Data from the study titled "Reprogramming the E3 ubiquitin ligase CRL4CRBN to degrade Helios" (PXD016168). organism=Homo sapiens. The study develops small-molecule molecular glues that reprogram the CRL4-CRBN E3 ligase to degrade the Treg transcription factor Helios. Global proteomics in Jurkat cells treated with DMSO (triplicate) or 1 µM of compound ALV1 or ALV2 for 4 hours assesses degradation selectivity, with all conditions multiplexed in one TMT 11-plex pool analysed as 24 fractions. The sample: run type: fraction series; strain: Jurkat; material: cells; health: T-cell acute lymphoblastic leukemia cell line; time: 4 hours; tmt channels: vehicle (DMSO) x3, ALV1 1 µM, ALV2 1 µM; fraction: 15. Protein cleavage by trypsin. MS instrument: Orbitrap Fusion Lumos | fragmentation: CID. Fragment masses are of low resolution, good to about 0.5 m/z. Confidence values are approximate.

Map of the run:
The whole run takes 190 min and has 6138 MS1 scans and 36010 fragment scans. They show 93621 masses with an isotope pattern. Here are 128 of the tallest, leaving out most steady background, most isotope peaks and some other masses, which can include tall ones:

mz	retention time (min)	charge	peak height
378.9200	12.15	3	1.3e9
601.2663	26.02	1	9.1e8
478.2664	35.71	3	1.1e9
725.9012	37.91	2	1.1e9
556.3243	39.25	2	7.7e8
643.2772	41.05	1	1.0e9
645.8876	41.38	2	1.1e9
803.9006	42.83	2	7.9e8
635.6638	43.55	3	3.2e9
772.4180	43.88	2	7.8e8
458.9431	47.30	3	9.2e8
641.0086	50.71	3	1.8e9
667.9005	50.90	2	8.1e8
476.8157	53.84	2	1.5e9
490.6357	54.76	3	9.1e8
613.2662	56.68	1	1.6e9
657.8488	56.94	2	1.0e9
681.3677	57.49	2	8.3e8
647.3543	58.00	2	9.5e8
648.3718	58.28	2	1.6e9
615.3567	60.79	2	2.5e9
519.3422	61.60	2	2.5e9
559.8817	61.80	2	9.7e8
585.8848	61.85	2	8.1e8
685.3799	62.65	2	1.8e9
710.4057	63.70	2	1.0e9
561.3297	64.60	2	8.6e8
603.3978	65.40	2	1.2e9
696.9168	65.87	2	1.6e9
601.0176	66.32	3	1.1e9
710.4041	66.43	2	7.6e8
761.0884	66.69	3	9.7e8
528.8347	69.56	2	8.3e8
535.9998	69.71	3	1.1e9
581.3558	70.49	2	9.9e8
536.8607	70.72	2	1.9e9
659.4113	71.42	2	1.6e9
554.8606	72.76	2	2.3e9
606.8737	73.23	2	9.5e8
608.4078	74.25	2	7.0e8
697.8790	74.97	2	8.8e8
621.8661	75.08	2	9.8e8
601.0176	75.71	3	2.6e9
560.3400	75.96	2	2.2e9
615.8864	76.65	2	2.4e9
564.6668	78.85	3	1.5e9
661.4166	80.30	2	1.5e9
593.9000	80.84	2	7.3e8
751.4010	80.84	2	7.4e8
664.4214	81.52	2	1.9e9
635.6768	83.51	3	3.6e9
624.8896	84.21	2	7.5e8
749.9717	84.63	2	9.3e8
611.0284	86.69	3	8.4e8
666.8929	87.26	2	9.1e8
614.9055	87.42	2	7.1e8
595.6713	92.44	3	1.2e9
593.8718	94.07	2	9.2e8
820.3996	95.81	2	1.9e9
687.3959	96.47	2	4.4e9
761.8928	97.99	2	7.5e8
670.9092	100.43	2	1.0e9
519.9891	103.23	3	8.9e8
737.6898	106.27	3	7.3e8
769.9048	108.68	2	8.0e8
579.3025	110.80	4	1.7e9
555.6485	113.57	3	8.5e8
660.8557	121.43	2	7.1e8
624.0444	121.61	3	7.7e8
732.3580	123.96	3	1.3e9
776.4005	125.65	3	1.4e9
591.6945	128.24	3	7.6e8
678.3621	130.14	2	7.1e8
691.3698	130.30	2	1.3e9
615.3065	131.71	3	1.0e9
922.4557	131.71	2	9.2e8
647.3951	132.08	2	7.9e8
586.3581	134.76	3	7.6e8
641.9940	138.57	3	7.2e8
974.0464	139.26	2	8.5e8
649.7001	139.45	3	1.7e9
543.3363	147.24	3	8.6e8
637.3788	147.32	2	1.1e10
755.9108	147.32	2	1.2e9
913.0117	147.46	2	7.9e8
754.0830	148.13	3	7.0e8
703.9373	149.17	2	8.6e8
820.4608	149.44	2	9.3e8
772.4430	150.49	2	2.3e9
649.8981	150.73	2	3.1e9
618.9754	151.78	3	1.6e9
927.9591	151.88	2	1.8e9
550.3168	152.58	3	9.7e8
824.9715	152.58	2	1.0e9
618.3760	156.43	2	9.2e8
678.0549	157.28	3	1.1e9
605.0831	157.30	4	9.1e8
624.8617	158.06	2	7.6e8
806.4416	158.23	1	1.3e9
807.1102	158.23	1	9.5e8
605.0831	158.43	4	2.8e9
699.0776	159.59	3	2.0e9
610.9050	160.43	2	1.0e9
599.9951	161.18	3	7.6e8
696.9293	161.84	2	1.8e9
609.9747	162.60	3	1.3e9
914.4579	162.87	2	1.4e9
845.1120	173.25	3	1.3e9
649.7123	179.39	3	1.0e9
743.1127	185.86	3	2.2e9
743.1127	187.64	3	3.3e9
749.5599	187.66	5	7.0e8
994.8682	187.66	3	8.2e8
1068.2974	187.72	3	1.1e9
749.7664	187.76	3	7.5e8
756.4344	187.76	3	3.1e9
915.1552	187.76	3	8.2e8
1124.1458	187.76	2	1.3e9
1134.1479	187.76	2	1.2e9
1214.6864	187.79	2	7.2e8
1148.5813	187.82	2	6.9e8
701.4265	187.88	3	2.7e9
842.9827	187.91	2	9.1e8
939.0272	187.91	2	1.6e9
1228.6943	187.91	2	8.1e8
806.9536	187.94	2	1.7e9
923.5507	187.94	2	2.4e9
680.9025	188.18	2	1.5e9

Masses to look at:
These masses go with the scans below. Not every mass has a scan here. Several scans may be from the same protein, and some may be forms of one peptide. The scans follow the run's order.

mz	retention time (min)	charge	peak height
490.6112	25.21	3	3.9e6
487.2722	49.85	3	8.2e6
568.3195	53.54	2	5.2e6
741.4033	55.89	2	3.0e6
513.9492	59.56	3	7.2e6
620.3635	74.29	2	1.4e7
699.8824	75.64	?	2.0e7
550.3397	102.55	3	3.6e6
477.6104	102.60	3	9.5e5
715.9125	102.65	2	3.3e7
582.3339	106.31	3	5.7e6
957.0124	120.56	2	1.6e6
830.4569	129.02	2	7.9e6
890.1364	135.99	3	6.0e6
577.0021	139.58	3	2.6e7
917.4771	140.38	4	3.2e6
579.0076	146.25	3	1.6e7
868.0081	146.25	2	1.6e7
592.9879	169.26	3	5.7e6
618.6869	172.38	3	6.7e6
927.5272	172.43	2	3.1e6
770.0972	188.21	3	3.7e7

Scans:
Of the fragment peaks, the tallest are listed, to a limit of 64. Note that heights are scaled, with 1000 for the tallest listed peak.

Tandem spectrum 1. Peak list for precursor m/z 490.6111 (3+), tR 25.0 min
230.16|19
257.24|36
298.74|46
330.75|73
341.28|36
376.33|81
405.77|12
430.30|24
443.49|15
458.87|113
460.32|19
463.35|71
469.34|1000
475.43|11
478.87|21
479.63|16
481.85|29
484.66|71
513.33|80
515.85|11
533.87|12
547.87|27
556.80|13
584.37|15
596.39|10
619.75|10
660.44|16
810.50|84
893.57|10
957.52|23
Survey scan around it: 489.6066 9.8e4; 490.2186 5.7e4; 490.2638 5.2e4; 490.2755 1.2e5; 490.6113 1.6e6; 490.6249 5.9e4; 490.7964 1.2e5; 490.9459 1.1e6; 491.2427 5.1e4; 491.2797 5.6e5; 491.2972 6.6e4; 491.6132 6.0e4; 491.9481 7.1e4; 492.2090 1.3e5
Marked peaks:
- b3-H2O, 469.34
- b6, 810.50
- y1, 376.33
- y2, 513.33
- y3²⁺, 330.75
- p-H2O³⁺, 484.66
- y2²⁺, 257.24
- b5²⁺, 341.28
- b8²⁺, 547.87
- b2, 430.30
- b7, 957.52
- y3, 660.44
- b4, 584.37
Candidate sequences:
1. [TMT6plex]-SIGPPEM[Oxidation]HK[TMT6plex], 0.99

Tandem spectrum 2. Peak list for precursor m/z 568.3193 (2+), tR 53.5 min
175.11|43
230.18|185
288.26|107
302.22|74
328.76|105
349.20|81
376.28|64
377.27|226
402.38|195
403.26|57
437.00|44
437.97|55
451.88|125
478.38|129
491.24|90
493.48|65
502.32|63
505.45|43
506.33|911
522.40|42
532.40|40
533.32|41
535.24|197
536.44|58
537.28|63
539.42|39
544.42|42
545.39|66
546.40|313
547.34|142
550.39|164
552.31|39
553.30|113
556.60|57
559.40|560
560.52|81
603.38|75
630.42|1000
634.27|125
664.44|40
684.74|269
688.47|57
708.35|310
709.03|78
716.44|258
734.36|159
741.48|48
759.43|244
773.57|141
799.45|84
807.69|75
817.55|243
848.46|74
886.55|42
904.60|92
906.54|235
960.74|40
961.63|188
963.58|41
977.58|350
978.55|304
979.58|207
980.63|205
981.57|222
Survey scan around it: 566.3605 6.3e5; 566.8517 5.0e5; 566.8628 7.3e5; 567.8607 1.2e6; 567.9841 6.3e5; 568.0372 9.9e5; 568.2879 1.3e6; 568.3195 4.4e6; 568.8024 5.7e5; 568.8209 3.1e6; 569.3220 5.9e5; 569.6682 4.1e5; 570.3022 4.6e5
Marked peaks:
- y6, 630.42
- b2, 506.33
- p-H2O²⁺, 559.40
- b4, 716.44
- y7, 759.43
- b5, 817.55
- b1, 377.27
- b7, 961.63
- a2, 478.38
- b6, 904.60
- b5-H2O, 799.45
- a1, 349.20
- b3, 603.38
- y3-NH3, 302.22
- a4, 688.47
- y7-H2O, 741.48
- y1, 175.11
- b6-H2O, 886.55
- y5, 533.32
Candidate sequences:
1. [TMT6plex]-FEPLTSGR, 0.99

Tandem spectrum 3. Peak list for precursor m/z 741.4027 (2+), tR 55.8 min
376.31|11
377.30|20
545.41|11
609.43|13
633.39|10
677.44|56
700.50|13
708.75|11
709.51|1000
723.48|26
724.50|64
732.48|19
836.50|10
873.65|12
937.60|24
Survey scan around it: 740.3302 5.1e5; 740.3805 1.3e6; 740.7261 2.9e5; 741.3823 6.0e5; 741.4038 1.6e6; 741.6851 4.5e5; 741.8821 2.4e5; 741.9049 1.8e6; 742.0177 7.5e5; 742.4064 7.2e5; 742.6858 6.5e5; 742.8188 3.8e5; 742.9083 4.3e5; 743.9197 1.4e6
Marked peaks:
- b6, 937.60
Candidate sequences:
1. [TMT6plex]-GVLM[Oxidation]YQPSSVR, 0.60
2. something unlisted, 0.40

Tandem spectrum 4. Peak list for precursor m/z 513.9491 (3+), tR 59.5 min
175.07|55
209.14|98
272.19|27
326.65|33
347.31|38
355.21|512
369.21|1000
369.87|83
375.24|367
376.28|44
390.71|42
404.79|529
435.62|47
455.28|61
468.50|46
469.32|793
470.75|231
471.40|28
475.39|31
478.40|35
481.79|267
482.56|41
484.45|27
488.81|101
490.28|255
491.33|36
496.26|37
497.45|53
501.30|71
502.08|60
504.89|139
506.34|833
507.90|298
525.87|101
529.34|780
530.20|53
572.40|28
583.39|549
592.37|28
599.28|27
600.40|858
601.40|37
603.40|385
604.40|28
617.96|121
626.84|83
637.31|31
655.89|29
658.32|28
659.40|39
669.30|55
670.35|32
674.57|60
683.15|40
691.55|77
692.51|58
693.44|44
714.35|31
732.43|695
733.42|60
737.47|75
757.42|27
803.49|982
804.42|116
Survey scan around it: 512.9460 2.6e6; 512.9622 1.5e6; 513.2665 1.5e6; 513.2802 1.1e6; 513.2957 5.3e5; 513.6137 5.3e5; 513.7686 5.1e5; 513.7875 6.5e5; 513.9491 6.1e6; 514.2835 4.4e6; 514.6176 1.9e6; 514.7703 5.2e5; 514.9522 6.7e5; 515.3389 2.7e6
Marked peaks:
- b5²⁺, 369.21
- y7, 803.49
- b4, 600.40
- y9²⁺, 506.34
- b7²⁺, 469.32
- b3, 529.34
- y6, 732.43
- b9²⁺, 583.39
- b6²⁺, 404.79
- y5, 603.40
- y3, 375.24
- p-H2O³⁺, 507.90
- y4, 490.28
- y8²⁺, 470.75
- b10-H2O²⁺, 617.96
- y7 isotope, 804.42
- b8²⁺, 525.87
- b10²⁺, 626.84
- b5, 737.47
- y6 isotope, 733.42
- y1, 175.07
- b3 isotope, 530.20
- y3 isotope, 376.28
- b4 isotope, 601.40
- y4 isotope, 491.33
- y5 isotope, 604.40
Candidate sequences:
1. [TMT6plex]-LGEAHAELDSLR, 0.99

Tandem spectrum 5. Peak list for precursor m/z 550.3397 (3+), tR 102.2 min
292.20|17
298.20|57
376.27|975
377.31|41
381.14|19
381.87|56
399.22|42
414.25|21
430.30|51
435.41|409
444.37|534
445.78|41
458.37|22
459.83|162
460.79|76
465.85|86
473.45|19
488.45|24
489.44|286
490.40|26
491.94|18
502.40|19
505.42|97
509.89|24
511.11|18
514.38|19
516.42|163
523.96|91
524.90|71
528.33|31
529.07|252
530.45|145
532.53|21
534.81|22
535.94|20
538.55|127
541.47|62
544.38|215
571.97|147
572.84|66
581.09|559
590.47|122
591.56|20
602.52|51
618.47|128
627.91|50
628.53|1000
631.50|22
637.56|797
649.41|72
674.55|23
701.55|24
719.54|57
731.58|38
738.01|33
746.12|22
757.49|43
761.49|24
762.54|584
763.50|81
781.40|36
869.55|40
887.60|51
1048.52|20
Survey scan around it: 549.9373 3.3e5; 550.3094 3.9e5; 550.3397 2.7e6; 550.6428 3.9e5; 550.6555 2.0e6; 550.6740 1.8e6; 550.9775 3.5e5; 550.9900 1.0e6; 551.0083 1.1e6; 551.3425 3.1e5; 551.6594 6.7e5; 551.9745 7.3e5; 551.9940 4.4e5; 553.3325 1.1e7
Marked peaks:
- b11-H2O²⁺, 628.53
- y1, 376.27
- b11²⁺, 637.56
- b6, 762.54
- b10²⁺, 581.09
- y6²⁺, 444.37
- y6-H2O²⁺, 435.41
- y2, 489.44
- p-H2O³⁺, 544.38
- b10-H2O²⁺, 571.97
- b9²⁺, 530.45
- y3, 590.47
- b8²⁺, 465.85
- b6 isotope, 763.50
- b5, 649.41
- y4, 719.54
- b6²⁺, 381.87
- b7²⁺, 430.30
- y6, 887.60
- y1 isotope, 377.31
- y6-H2O, 869.55
- y2 isotope, 490.40
- y4-H2O, 701.55
- b5-H2O, 631.50
- y3 isotope, 591.56
Candidate sequences:
1. [TMT6plex]-APPPGLPAETIK[TMT6plex], 0.99

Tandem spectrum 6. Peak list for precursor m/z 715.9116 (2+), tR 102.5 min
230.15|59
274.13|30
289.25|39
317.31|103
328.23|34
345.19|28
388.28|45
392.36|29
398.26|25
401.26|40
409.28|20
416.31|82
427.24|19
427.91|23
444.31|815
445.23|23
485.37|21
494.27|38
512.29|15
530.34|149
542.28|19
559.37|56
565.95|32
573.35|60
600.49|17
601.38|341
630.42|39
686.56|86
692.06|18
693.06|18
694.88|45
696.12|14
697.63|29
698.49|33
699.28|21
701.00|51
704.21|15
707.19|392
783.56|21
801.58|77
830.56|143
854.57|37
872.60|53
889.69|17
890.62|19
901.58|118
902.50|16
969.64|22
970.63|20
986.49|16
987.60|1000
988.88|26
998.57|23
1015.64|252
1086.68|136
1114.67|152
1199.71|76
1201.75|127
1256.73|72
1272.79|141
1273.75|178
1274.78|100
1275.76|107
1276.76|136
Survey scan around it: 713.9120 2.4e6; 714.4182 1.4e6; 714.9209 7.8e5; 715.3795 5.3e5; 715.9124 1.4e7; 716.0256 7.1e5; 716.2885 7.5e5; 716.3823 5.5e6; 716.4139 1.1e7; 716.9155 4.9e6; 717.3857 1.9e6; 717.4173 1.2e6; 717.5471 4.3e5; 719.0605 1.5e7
Marked peaks:
- b8, 987.60
- y4, 444.31
- p-H2O²⁺, 707.19
- b4, 601.38
- y10, 1015.64
- y11, 1114.67
- b3, 530.34
- y8, 830.56
- b9, 1086.68
- y9, 901.58
- b1, 317.31
- a5, 686.56
- b2, 416.31
- b6, 801.58
- b10, 1199.71
- b11, 1256.73
- a4, 573.35
- y5, 559.37
- b7, 872.60
- a2, 388.28
- a1, 289.25
- y6, 630.42
- b7-H2O, 854.57
- y3-NH3, 328.23
- y3, 345.19
- b2-H2O, 398.26
- y4 isotope, 445.23
- y10-NH3, 998.57
- b8-H2O, 969.64
- b6-H2O, 783.56
- y9 isotope, 902.50
Candidate sequences:
1. [TMT6plex]-SVNALSADVLGR, 0.99

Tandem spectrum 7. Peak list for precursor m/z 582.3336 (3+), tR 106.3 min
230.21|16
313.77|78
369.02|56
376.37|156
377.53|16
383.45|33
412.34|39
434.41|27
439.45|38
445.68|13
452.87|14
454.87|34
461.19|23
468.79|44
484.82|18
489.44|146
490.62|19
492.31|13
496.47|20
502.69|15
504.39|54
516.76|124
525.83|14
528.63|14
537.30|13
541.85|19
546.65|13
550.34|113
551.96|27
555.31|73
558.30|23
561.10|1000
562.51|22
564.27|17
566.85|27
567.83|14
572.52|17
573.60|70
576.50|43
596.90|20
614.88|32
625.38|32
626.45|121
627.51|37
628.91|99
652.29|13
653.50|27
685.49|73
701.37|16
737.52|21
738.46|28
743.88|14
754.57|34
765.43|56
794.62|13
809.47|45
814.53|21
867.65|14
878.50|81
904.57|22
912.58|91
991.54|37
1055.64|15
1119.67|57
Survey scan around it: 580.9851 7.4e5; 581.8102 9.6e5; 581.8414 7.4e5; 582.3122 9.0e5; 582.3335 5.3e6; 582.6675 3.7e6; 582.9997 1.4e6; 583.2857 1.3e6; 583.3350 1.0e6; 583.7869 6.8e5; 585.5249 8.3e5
Marked peaks:
- y1, 376.37
- y2, 489.44
- y3, 626.45
- b8²⁺, 628.91
- b5, 878.50
- y3²⁺, 313.77
- b7, 1119.67
- b4, 765.43
- b6, 991.54
- y4, 754.57
- y5²⁺, 434.41
- b6²⁺, 496.47
- y2 isotope, 490.62
- y1 isotope, 377.53
- y5, 867.65
Candidate sequences:
1. [TMT6plex]-M[Oxidation]DC[Carbamidomethyl]LLLQHLK[TMT6plex], 0.99

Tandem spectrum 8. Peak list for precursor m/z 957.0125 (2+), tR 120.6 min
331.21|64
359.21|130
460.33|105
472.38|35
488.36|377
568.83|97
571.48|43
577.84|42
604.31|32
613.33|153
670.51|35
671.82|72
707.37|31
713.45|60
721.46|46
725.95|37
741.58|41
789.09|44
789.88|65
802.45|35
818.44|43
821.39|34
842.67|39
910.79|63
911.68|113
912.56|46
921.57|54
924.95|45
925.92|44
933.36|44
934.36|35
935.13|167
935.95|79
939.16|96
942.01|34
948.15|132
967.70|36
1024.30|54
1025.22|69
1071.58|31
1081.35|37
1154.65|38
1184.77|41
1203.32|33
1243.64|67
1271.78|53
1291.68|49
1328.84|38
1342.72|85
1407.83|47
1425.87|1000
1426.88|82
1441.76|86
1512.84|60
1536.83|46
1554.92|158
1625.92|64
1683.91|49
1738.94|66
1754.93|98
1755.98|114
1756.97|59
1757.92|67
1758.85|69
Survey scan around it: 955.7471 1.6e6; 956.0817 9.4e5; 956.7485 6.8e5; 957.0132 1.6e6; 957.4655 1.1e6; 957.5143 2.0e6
Marked peaks:
- y15, 1425.87
- b2, 488.36
- y16, 1554.92
- p-H2O²⁺, 948.15
- b1, 359.21
- a2, 460.33
- b13, 1441.76
- b12, 1342.72
- y15 isotope, 1426.88
- b11, 1243.64
- b16, 1738.94
- b15, 1625.92
- a1, 331.21
- b14, 1512.84
- y15²⁺, 713.45
- y13, 1271.78
- y15-H2O, 1407.83
- y16-H2O, 1536.83
- y5, 571.48
- y7, 741.58
- y12, 1184.77
- y8, 842.67
- y14, 1328.84
- b10-H2O, 1154.65
- y6, 670.51
- y4, 472.38
- b9, 1071.58
Candidate sequences:
1. [TMT6plex]-EEPGSDSGT[Dehydrated]TAVVALIR, 0.35
2. [TMT6plex]-EEPGSD[Dehydrated]SGTTAVVALIR, 0.30
3. [TMT6plex]-EEPGSDS[Dehydrated]GTTAVVALIR, 0.15
4. something unlisted, 0.20
The peaks do not settle the modification site.

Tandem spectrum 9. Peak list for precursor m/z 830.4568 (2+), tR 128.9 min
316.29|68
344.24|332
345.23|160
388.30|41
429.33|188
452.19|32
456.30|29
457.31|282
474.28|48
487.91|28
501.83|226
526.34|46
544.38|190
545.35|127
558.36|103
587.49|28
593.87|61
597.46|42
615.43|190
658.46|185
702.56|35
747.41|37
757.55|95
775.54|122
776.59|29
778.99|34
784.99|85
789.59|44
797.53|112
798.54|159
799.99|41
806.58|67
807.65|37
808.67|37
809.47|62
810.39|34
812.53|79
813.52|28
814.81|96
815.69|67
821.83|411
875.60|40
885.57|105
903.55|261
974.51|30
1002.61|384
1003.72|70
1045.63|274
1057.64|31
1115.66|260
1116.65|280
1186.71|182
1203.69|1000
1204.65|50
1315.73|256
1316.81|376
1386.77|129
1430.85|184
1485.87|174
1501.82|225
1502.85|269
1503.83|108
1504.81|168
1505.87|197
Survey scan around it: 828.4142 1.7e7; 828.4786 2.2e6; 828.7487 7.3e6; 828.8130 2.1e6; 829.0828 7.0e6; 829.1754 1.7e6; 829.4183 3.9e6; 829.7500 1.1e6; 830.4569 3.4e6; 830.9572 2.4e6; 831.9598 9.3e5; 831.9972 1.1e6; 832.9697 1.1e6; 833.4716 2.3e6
Marked peaks:
- y11, 1203.69
- p-H2O²⁺, 821.83
- b7, 1002.61
- y12, 1316.81
- b1, 344.24
- b2, 457.31
- y10, 1116.65
- y9, 1045.63
- b6, 903.55
- b8, 1115.66
- b10, 1315.73
- b4, 615.43
- b3, 544.38
- a2, 429.33
- y6, 658.46
- b9, 1186.71
- b12, 1485.87
- b11, 1386.77
- y5, 545.35
- b5, 775.54
- y8, 885.57
- y7, 757.55
- b7 isotope, 1003.72
- a1, 316.29
- y11 isotope, 1204.65
- y4, 474.28
- b3-H2O, 526.34
- b4-H2O, 597.46
- a6, 875.60
- a5, 747.41
- a7, 974.51
- y4-H2O, 456.30
- b5 isotope, 776.59
- a4, 587.49
Candidate sequences:
1. [TMT6plex]-NISAC[Carbamidomethyl]QVIAEAVR, 0.99

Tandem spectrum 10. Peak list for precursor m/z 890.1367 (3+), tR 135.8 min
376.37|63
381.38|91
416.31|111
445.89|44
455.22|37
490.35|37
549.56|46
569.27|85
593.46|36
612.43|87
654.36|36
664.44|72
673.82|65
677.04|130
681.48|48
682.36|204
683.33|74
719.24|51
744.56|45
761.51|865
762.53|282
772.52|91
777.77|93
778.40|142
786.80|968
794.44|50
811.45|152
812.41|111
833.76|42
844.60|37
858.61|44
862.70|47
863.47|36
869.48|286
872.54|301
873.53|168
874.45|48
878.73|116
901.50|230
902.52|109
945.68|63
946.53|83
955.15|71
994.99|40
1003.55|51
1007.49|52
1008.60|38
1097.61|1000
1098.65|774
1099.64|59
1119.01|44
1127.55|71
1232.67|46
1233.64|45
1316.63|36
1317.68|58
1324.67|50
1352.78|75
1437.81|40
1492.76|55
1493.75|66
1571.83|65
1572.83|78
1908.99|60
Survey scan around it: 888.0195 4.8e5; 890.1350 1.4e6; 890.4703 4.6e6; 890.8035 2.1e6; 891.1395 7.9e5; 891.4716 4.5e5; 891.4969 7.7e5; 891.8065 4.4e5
Marked peaks:
- b8, 1097.61
- y12²⁺, 786.80
- y5, 761.51
- b8 isotope, 1098.65
- y6-H2O, 872.54
- y5 isotope, 762.53
- b6, 901.50
- b2, 416.31
- b6 isotope, 902.52
- y12-H2O²⁺ or y12-NH3²⁺, 777.77
- b5, 772.52
- y5²⁺, 381.38
- b4, 612.43
- y12 isotope, 1572.83
- y4, 664.44
- y18²⁺, 1127.55
- y12, 1571.83
- b15-H2O²⁺, 945.68
- y1, 376.37
- y9, 1232.67
- y9 isotope, 1233.64
- y6²⁺, 445.89
- y2, 490.35
Candidate sequences:
1. [TMT6plex]-SVPVC[Carbamidomethyl]EPVPEIDNIEPSSNK[TMT6plex], 0.99

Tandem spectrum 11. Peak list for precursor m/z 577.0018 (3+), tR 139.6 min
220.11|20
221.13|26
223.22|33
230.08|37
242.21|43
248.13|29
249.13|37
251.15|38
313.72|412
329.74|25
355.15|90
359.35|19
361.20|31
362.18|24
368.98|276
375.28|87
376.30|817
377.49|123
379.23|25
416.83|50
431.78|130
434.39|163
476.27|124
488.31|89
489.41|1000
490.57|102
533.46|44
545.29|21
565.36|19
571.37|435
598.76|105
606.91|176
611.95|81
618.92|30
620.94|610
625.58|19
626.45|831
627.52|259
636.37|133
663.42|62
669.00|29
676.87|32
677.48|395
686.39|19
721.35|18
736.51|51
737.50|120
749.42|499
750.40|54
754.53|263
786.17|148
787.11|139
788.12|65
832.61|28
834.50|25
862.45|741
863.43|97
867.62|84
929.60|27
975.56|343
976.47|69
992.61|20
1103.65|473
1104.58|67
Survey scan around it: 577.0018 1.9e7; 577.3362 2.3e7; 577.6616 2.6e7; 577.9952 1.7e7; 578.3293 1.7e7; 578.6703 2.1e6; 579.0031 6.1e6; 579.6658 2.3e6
Relative to scan 7, the neutral mass is about 16.00 Da lighter. Shared peaks include that scan's y1, y2, y3, y3²⁺, y4, y5 and y5²⁺. Shifted by that mass, divided by the ion's charge: that scan's b4 to 749.42, b5 to 862.45, b6 to 975.56, b6²⁺ to 488.31, b7 to 1103.65.
Marked peaks:
- y2, 489.41
- y3, 626.45
- y1, 376.30
- b5, 862.45
- b8²⁺, 620.94
- b4, 749.42
- b7, 1103.65
- p-H2O³⁺, 571.37
- y3²⁺, 313.72
- b9²⁺, 677.48
- b6, 975.56
- y4, 754.53
- y5²⁺, 434.39
- b3, 636.37
- b5²⁺, 431.78
- b2, 476.27
- y1 isotope, 377.49
- y4-NH3, 737.50
- y2 isotope, 490.57
- b5 isotope, 863.43
- b6²⁺, 488.31
- b4²⁺, 375.28
- y5, 867.62
- b8-H2O²⁺, 611.95
- b6 isotope, 976.47
- b7 isotope, 1104.58
- b4 isotope, 750.40
- y4-H2O, 736.51
- b1, 361.20
Candidate sequences:
1. [TMT6plex]-MDC[Carbamidomethyl]LLLQHLK[TMT6plex], 0.99

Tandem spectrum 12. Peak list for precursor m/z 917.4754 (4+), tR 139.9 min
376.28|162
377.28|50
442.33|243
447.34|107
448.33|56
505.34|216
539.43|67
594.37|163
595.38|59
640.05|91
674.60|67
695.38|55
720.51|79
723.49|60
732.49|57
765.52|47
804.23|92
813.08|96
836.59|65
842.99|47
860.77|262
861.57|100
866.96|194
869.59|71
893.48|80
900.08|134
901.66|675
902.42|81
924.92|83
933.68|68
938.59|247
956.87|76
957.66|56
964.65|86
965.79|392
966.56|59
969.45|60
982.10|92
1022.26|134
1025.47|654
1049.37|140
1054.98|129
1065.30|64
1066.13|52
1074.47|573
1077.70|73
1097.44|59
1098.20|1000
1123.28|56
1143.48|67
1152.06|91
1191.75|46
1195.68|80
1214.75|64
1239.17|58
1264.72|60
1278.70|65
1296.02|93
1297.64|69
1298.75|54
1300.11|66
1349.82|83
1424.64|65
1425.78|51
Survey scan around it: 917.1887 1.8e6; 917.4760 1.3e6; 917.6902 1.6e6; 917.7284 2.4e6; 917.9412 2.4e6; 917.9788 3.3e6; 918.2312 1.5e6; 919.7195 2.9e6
Marked peaks:
- y14²⁺, 901.66
- b18²⁺, 1025.47
- y15²⁺, 965.79
- b15-H2O²⁺, 860.77
- b2, 442.33
- y2, 505.34
- y1, 376.28
- y16²⁺, 1022.26
- b14²⁺, 813.08
- y22²⁺, 1296.02
- b17²⁺, 982.10
- b10²⁺, 640.05
- y19²⁺, 1152.06
- b7, 964.65
- b8, 1077.70
- b15²⁺, 869.59
- b16²⁺, 933.68
- b3, 539.43
- b10, 1278.70
- b6, 836.59
- y4, 732.49
- y18²⁺, 1123.28
- y10²⁺, 695.38
- y1 isotope, 377.28
- b5, 765.52
- b9, 1191.75
Candidate sequences:
1. [TMT6plex]-VLPPEAQLNSSGDSIQPSEVNQNTAENIEK[TMT6plex], 0.99

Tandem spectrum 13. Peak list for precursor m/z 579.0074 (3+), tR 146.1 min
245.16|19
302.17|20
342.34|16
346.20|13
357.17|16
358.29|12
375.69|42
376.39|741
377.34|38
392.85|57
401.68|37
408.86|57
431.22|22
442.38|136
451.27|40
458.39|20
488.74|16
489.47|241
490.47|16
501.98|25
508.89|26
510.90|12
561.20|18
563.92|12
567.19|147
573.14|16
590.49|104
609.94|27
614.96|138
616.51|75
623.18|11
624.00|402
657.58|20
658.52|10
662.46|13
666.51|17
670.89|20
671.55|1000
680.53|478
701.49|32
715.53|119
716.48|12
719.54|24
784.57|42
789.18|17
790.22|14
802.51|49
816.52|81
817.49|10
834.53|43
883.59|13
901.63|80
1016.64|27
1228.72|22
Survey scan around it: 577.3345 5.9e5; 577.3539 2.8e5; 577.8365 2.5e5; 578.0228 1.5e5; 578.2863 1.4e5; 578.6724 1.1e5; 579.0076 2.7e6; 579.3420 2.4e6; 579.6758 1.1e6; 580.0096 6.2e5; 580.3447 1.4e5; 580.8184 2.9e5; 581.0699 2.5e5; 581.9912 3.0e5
Marked peaks:
- b10-H2O²⁺, 671.55
- y1, 376.39
- b10²⁺, 680.53
- b9²⁺, 624.00
- y2, 489.47
- b9-H2O²⁺, 614.96
- b6-H2O²⁺, 442.38
- b4, 715.53
- y3, 590.49
- y5-H2O, 816.52
- b6, 901.63
- b3, 616.51
- b5-H2O²⁺, 392.85
- y5-H2O²⁺, 408.86
- b5, 802.51
- y5, 834.53
- b5-H2O, 784.57
- b6²⁺, 451.27
- y1 isotope, 377.34
- b5²⁺, 401.68
- y4-H2O, 701.49
- b7, 1016.64
- b7²⁺, 508.89
- y7-H2O²⁺, 501.98
- y4, 719.54
- b9-H2O, 1228.72
- y6-H2O²⁺, 458.39
- y2 isotope, 490.47
- b4 isotope, 716.48
- y5-H2O isotope, 817.49
Candidate sequences:
1. [TMT6plex]-C[Carbamidomethyl]LIVSVDETIK[TMT6plex], 0.99

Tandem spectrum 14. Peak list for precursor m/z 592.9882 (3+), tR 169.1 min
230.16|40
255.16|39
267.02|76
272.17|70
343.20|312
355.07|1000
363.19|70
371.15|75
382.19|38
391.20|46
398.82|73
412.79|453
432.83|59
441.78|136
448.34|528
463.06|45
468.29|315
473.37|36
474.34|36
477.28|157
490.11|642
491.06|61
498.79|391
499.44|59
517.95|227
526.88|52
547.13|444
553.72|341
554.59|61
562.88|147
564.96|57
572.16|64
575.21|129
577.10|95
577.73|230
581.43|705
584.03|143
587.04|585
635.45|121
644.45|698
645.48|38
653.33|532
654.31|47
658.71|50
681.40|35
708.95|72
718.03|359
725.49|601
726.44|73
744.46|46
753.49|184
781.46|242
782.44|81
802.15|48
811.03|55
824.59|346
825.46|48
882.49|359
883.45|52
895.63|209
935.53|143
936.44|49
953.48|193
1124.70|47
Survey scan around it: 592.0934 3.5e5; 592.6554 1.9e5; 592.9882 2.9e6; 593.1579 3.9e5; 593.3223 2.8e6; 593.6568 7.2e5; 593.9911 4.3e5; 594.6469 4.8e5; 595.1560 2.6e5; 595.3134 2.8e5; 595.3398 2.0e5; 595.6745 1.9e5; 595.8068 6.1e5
Marked peaks:
- b10²⁺, 644.45
- b8-H2O²⁺ or y4, 490.11
- b5, 725.49
- p-H2O³⁺, 587.04
- y5, 653.33
- b7²⁺, 448.34
- b8²⁺, 498.79
- y13²⁺ or b11²⁺, 718.03
- y7, 882.49
- b6, 824.59
- y3, 343.20
- y6, 781.46
- y9-H2O²⁺, 517.95
- b7, 895.63
- y8, 953.48
- b12²⁺, 753.49
- y8²⁺, 477.28
- b9²⁺, 562.88
- y8-H2O, 935.53
- y7²⁺, 441.78
- b10-H2O²⁺ or y5-H2O, 635.45
- y6 isotope, 782.44
- b5 isotope, 726.44
- y2, 272.17
- y7-H2O²⁺, 432.83
- y7 isotope, 883.45
- y9²⁺, 526.88
- b6 isotope, 825.46
- b13²⁺, 802.15
- b9, 1124.70
- y5 isotope, 654.31
- y6²⁺, 391.20
- b12-H2O²⁺, 744.46
- y2-NH3, 255.16
Candidate sequences:
1. [TMT6plex]-LPIGDVATQYFAD[Dehydrated]R, 0.85
2. something unlisted, 0.15

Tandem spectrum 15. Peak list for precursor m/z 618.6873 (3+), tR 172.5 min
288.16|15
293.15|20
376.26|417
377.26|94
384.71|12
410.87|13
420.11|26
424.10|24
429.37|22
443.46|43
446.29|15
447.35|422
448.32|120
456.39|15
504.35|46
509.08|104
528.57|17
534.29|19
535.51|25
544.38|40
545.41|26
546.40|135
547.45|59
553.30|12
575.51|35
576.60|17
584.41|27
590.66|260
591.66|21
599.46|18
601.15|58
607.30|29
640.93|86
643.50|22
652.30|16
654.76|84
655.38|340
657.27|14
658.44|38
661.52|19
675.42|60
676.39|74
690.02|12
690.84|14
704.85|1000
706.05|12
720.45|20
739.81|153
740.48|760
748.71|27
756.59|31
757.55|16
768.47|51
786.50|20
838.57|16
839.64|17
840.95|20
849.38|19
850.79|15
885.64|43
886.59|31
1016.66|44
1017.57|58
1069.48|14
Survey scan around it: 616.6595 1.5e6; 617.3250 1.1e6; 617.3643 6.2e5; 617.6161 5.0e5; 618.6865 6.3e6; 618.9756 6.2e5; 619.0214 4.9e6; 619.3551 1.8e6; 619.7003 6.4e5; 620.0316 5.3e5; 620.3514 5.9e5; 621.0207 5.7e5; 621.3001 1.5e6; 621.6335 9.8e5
Marked peaks:
- b10²⁺, 704.85
- y2, 447.35
- y1, 376.26
- b8²⁺, 590.66
- b11²⁺, 739.81
- y3, 546.40
- y2 isotope, 448.32
- b7²⁺, 509.08
- y1 isotope, 377.26
- b9²⁺, 654.76
- y4, 675.42
- y3 isotope, 547.45
- b7, 1016.66
- b6²⁺, 443.46
- b6, 885.64
- a3, 544.38
- y4-NH3, 658.44
- b5, 756.59
- y2-H2O, 429.37
- b4, 643.50
- b5 isotope, 757.55
Candidate sequences:
1. [TMT6plex]-TQLALEMYEVAK[TMT6plex], 0.99

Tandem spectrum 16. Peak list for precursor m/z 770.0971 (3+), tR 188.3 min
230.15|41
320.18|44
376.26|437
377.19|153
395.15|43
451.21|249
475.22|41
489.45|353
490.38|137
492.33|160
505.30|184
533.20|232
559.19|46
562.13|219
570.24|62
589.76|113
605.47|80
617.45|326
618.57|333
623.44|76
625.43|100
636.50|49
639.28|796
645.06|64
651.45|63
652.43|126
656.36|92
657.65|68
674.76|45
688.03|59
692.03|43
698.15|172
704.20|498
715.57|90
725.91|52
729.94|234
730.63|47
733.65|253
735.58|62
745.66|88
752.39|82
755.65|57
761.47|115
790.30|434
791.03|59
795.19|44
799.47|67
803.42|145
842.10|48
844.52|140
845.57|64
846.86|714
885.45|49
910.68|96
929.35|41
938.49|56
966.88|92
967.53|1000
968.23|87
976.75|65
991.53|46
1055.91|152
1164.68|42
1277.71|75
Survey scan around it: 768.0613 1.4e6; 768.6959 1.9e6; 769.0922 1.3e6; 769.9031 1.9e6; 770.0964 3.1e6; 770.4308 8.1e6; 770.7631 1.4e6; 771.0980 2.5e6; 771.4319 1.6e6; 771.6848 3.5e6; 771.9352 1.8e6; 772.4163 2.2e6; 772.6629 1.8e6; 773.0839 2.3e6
Marked peaks:
- b13²⁺, 846.86
- y1, 376.26
- b12²⁺, 790.30
- y2, 489.45
- b9²⁺, 618.57
- y3, 617.45
- b11²⁺, 733.65
- b8²⁺, 562.13
- y1 isotope, 377.19
- b6, 844.52
- y2 isotope, 490.38
- b14²⁺, 910.68
- b15²⁺, 966.88
- b4-H2O, 656.36
- b5, 745.66
- b6 isotope, 845.57
- y4, 730.63
- b7, 991.53
- b3, 559.19
Candidate sequences:
1. [TMT6plex]-MVVDAVM[Oxidation]MLDDLLQLK[TMT6plex], 0.70
2. [TMT6plex]-MVVDAVMM[Oxidation]LDDLLQLK[TMT6plex], 0.15
3. something unlisted, 0.15
The peaks do not settle the modification site.

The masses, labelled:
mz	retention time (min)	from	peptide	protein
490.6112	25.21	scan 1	[TMT6plex]-SIGPPEM[Oxidation]HK[TMT6plex]	SMC5
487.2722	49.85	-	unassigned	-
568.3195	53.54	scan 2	[TMT6plex]-FEPLTSGR	PRMT7
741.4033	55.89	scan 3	[TMT6plex]-GVLM[Oxidation]YQPSSVR (uncertain)	PIAS2, if the peptide is right
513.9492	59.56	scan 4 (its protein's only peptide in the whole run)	[TMT6plex]-LGEAHAELDSLR	CCDC88B (rests on one peptide)
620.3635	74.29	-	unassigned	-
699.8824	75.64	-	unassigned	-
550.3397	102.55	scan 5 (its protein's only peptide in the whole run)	[TMT6plex]-APPPGLPAETIK[TMT6plex]	CDK4 (rests on one peptide)
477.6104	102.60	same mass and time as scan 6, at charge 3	[TMT6plex]-SVNALSADVLGR	CCT7
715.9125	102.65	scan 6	[TMT6plex]-SVNALSADVLGR	CCT7
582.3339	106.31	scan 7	[TMT6plex]-M[Oxidation]DC[Carbamidomethyl]LLLQHLK[TMT6plex]	ACTR8
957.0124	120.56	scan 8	[TMT6plex]-EEPGSDSGT[Dehydrated]TAVVALIR (only a guess)	PPM1G, if the peptide is right
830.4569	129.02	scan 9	[TMT6plex]-NISAC[Carbamidomethyl]QVIAEAVR	CCT7
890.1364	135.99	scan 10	[TMT6plex]-SVPVC[Carbamidomethyl]EPVPEIDNIEPSSNK[TMT6plex]	ATF7IP
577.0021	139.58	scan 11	[TMT6plex]-MDC[Carbamidomethyl]LLLQHLK[TMT6plex]	ACTR8
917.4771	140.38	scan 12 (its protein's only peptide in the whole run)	[TMT6plex]-VLPPEAQLNSSGDSIQPSEVNQNTAENIEK[TMT6plex]	ZNF292 (rests on one peptide)
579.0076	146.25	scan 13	[TMT6plex]-C[Carbamidomethyl]LIVSVDETIK[TMT6plex]	CCT7
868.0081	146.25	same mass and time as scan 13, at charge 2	[TMT6plex]-C[Carbamidomethyl]LIVSVDETIK[TMT6plex]	CCT7
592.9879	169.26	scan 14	[TMT6plex]-LPIGDVATQYFAD[Dehydrated]R	CCT7
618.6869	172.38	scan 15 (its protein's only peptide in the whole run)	[TMT6plex]-TQLALEMYEVAK[TMT6plex]	RB1CC1 (rests on one peptide)
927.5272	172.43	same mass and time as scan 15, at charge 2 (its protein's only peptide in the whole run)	[TMT6plex]-TQLALEMYEVAK[TMT6plex]	RB1CC1 (rests on one peptide)
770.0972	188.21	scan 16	[TMT6plex]-MVVDAVM[Oxidation]MLDDLLQLK[TMT6plex] (site uncertain)	CCT7

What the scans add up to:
- Scans 6, 9, 13, 14 and 16: 5 peptides of T-complex protein 1 subunit eta (CCT7, Q99832). These scans cover residues 25-37, 178-193, 293-306, 333-344 and 511-521 of its 543 residues.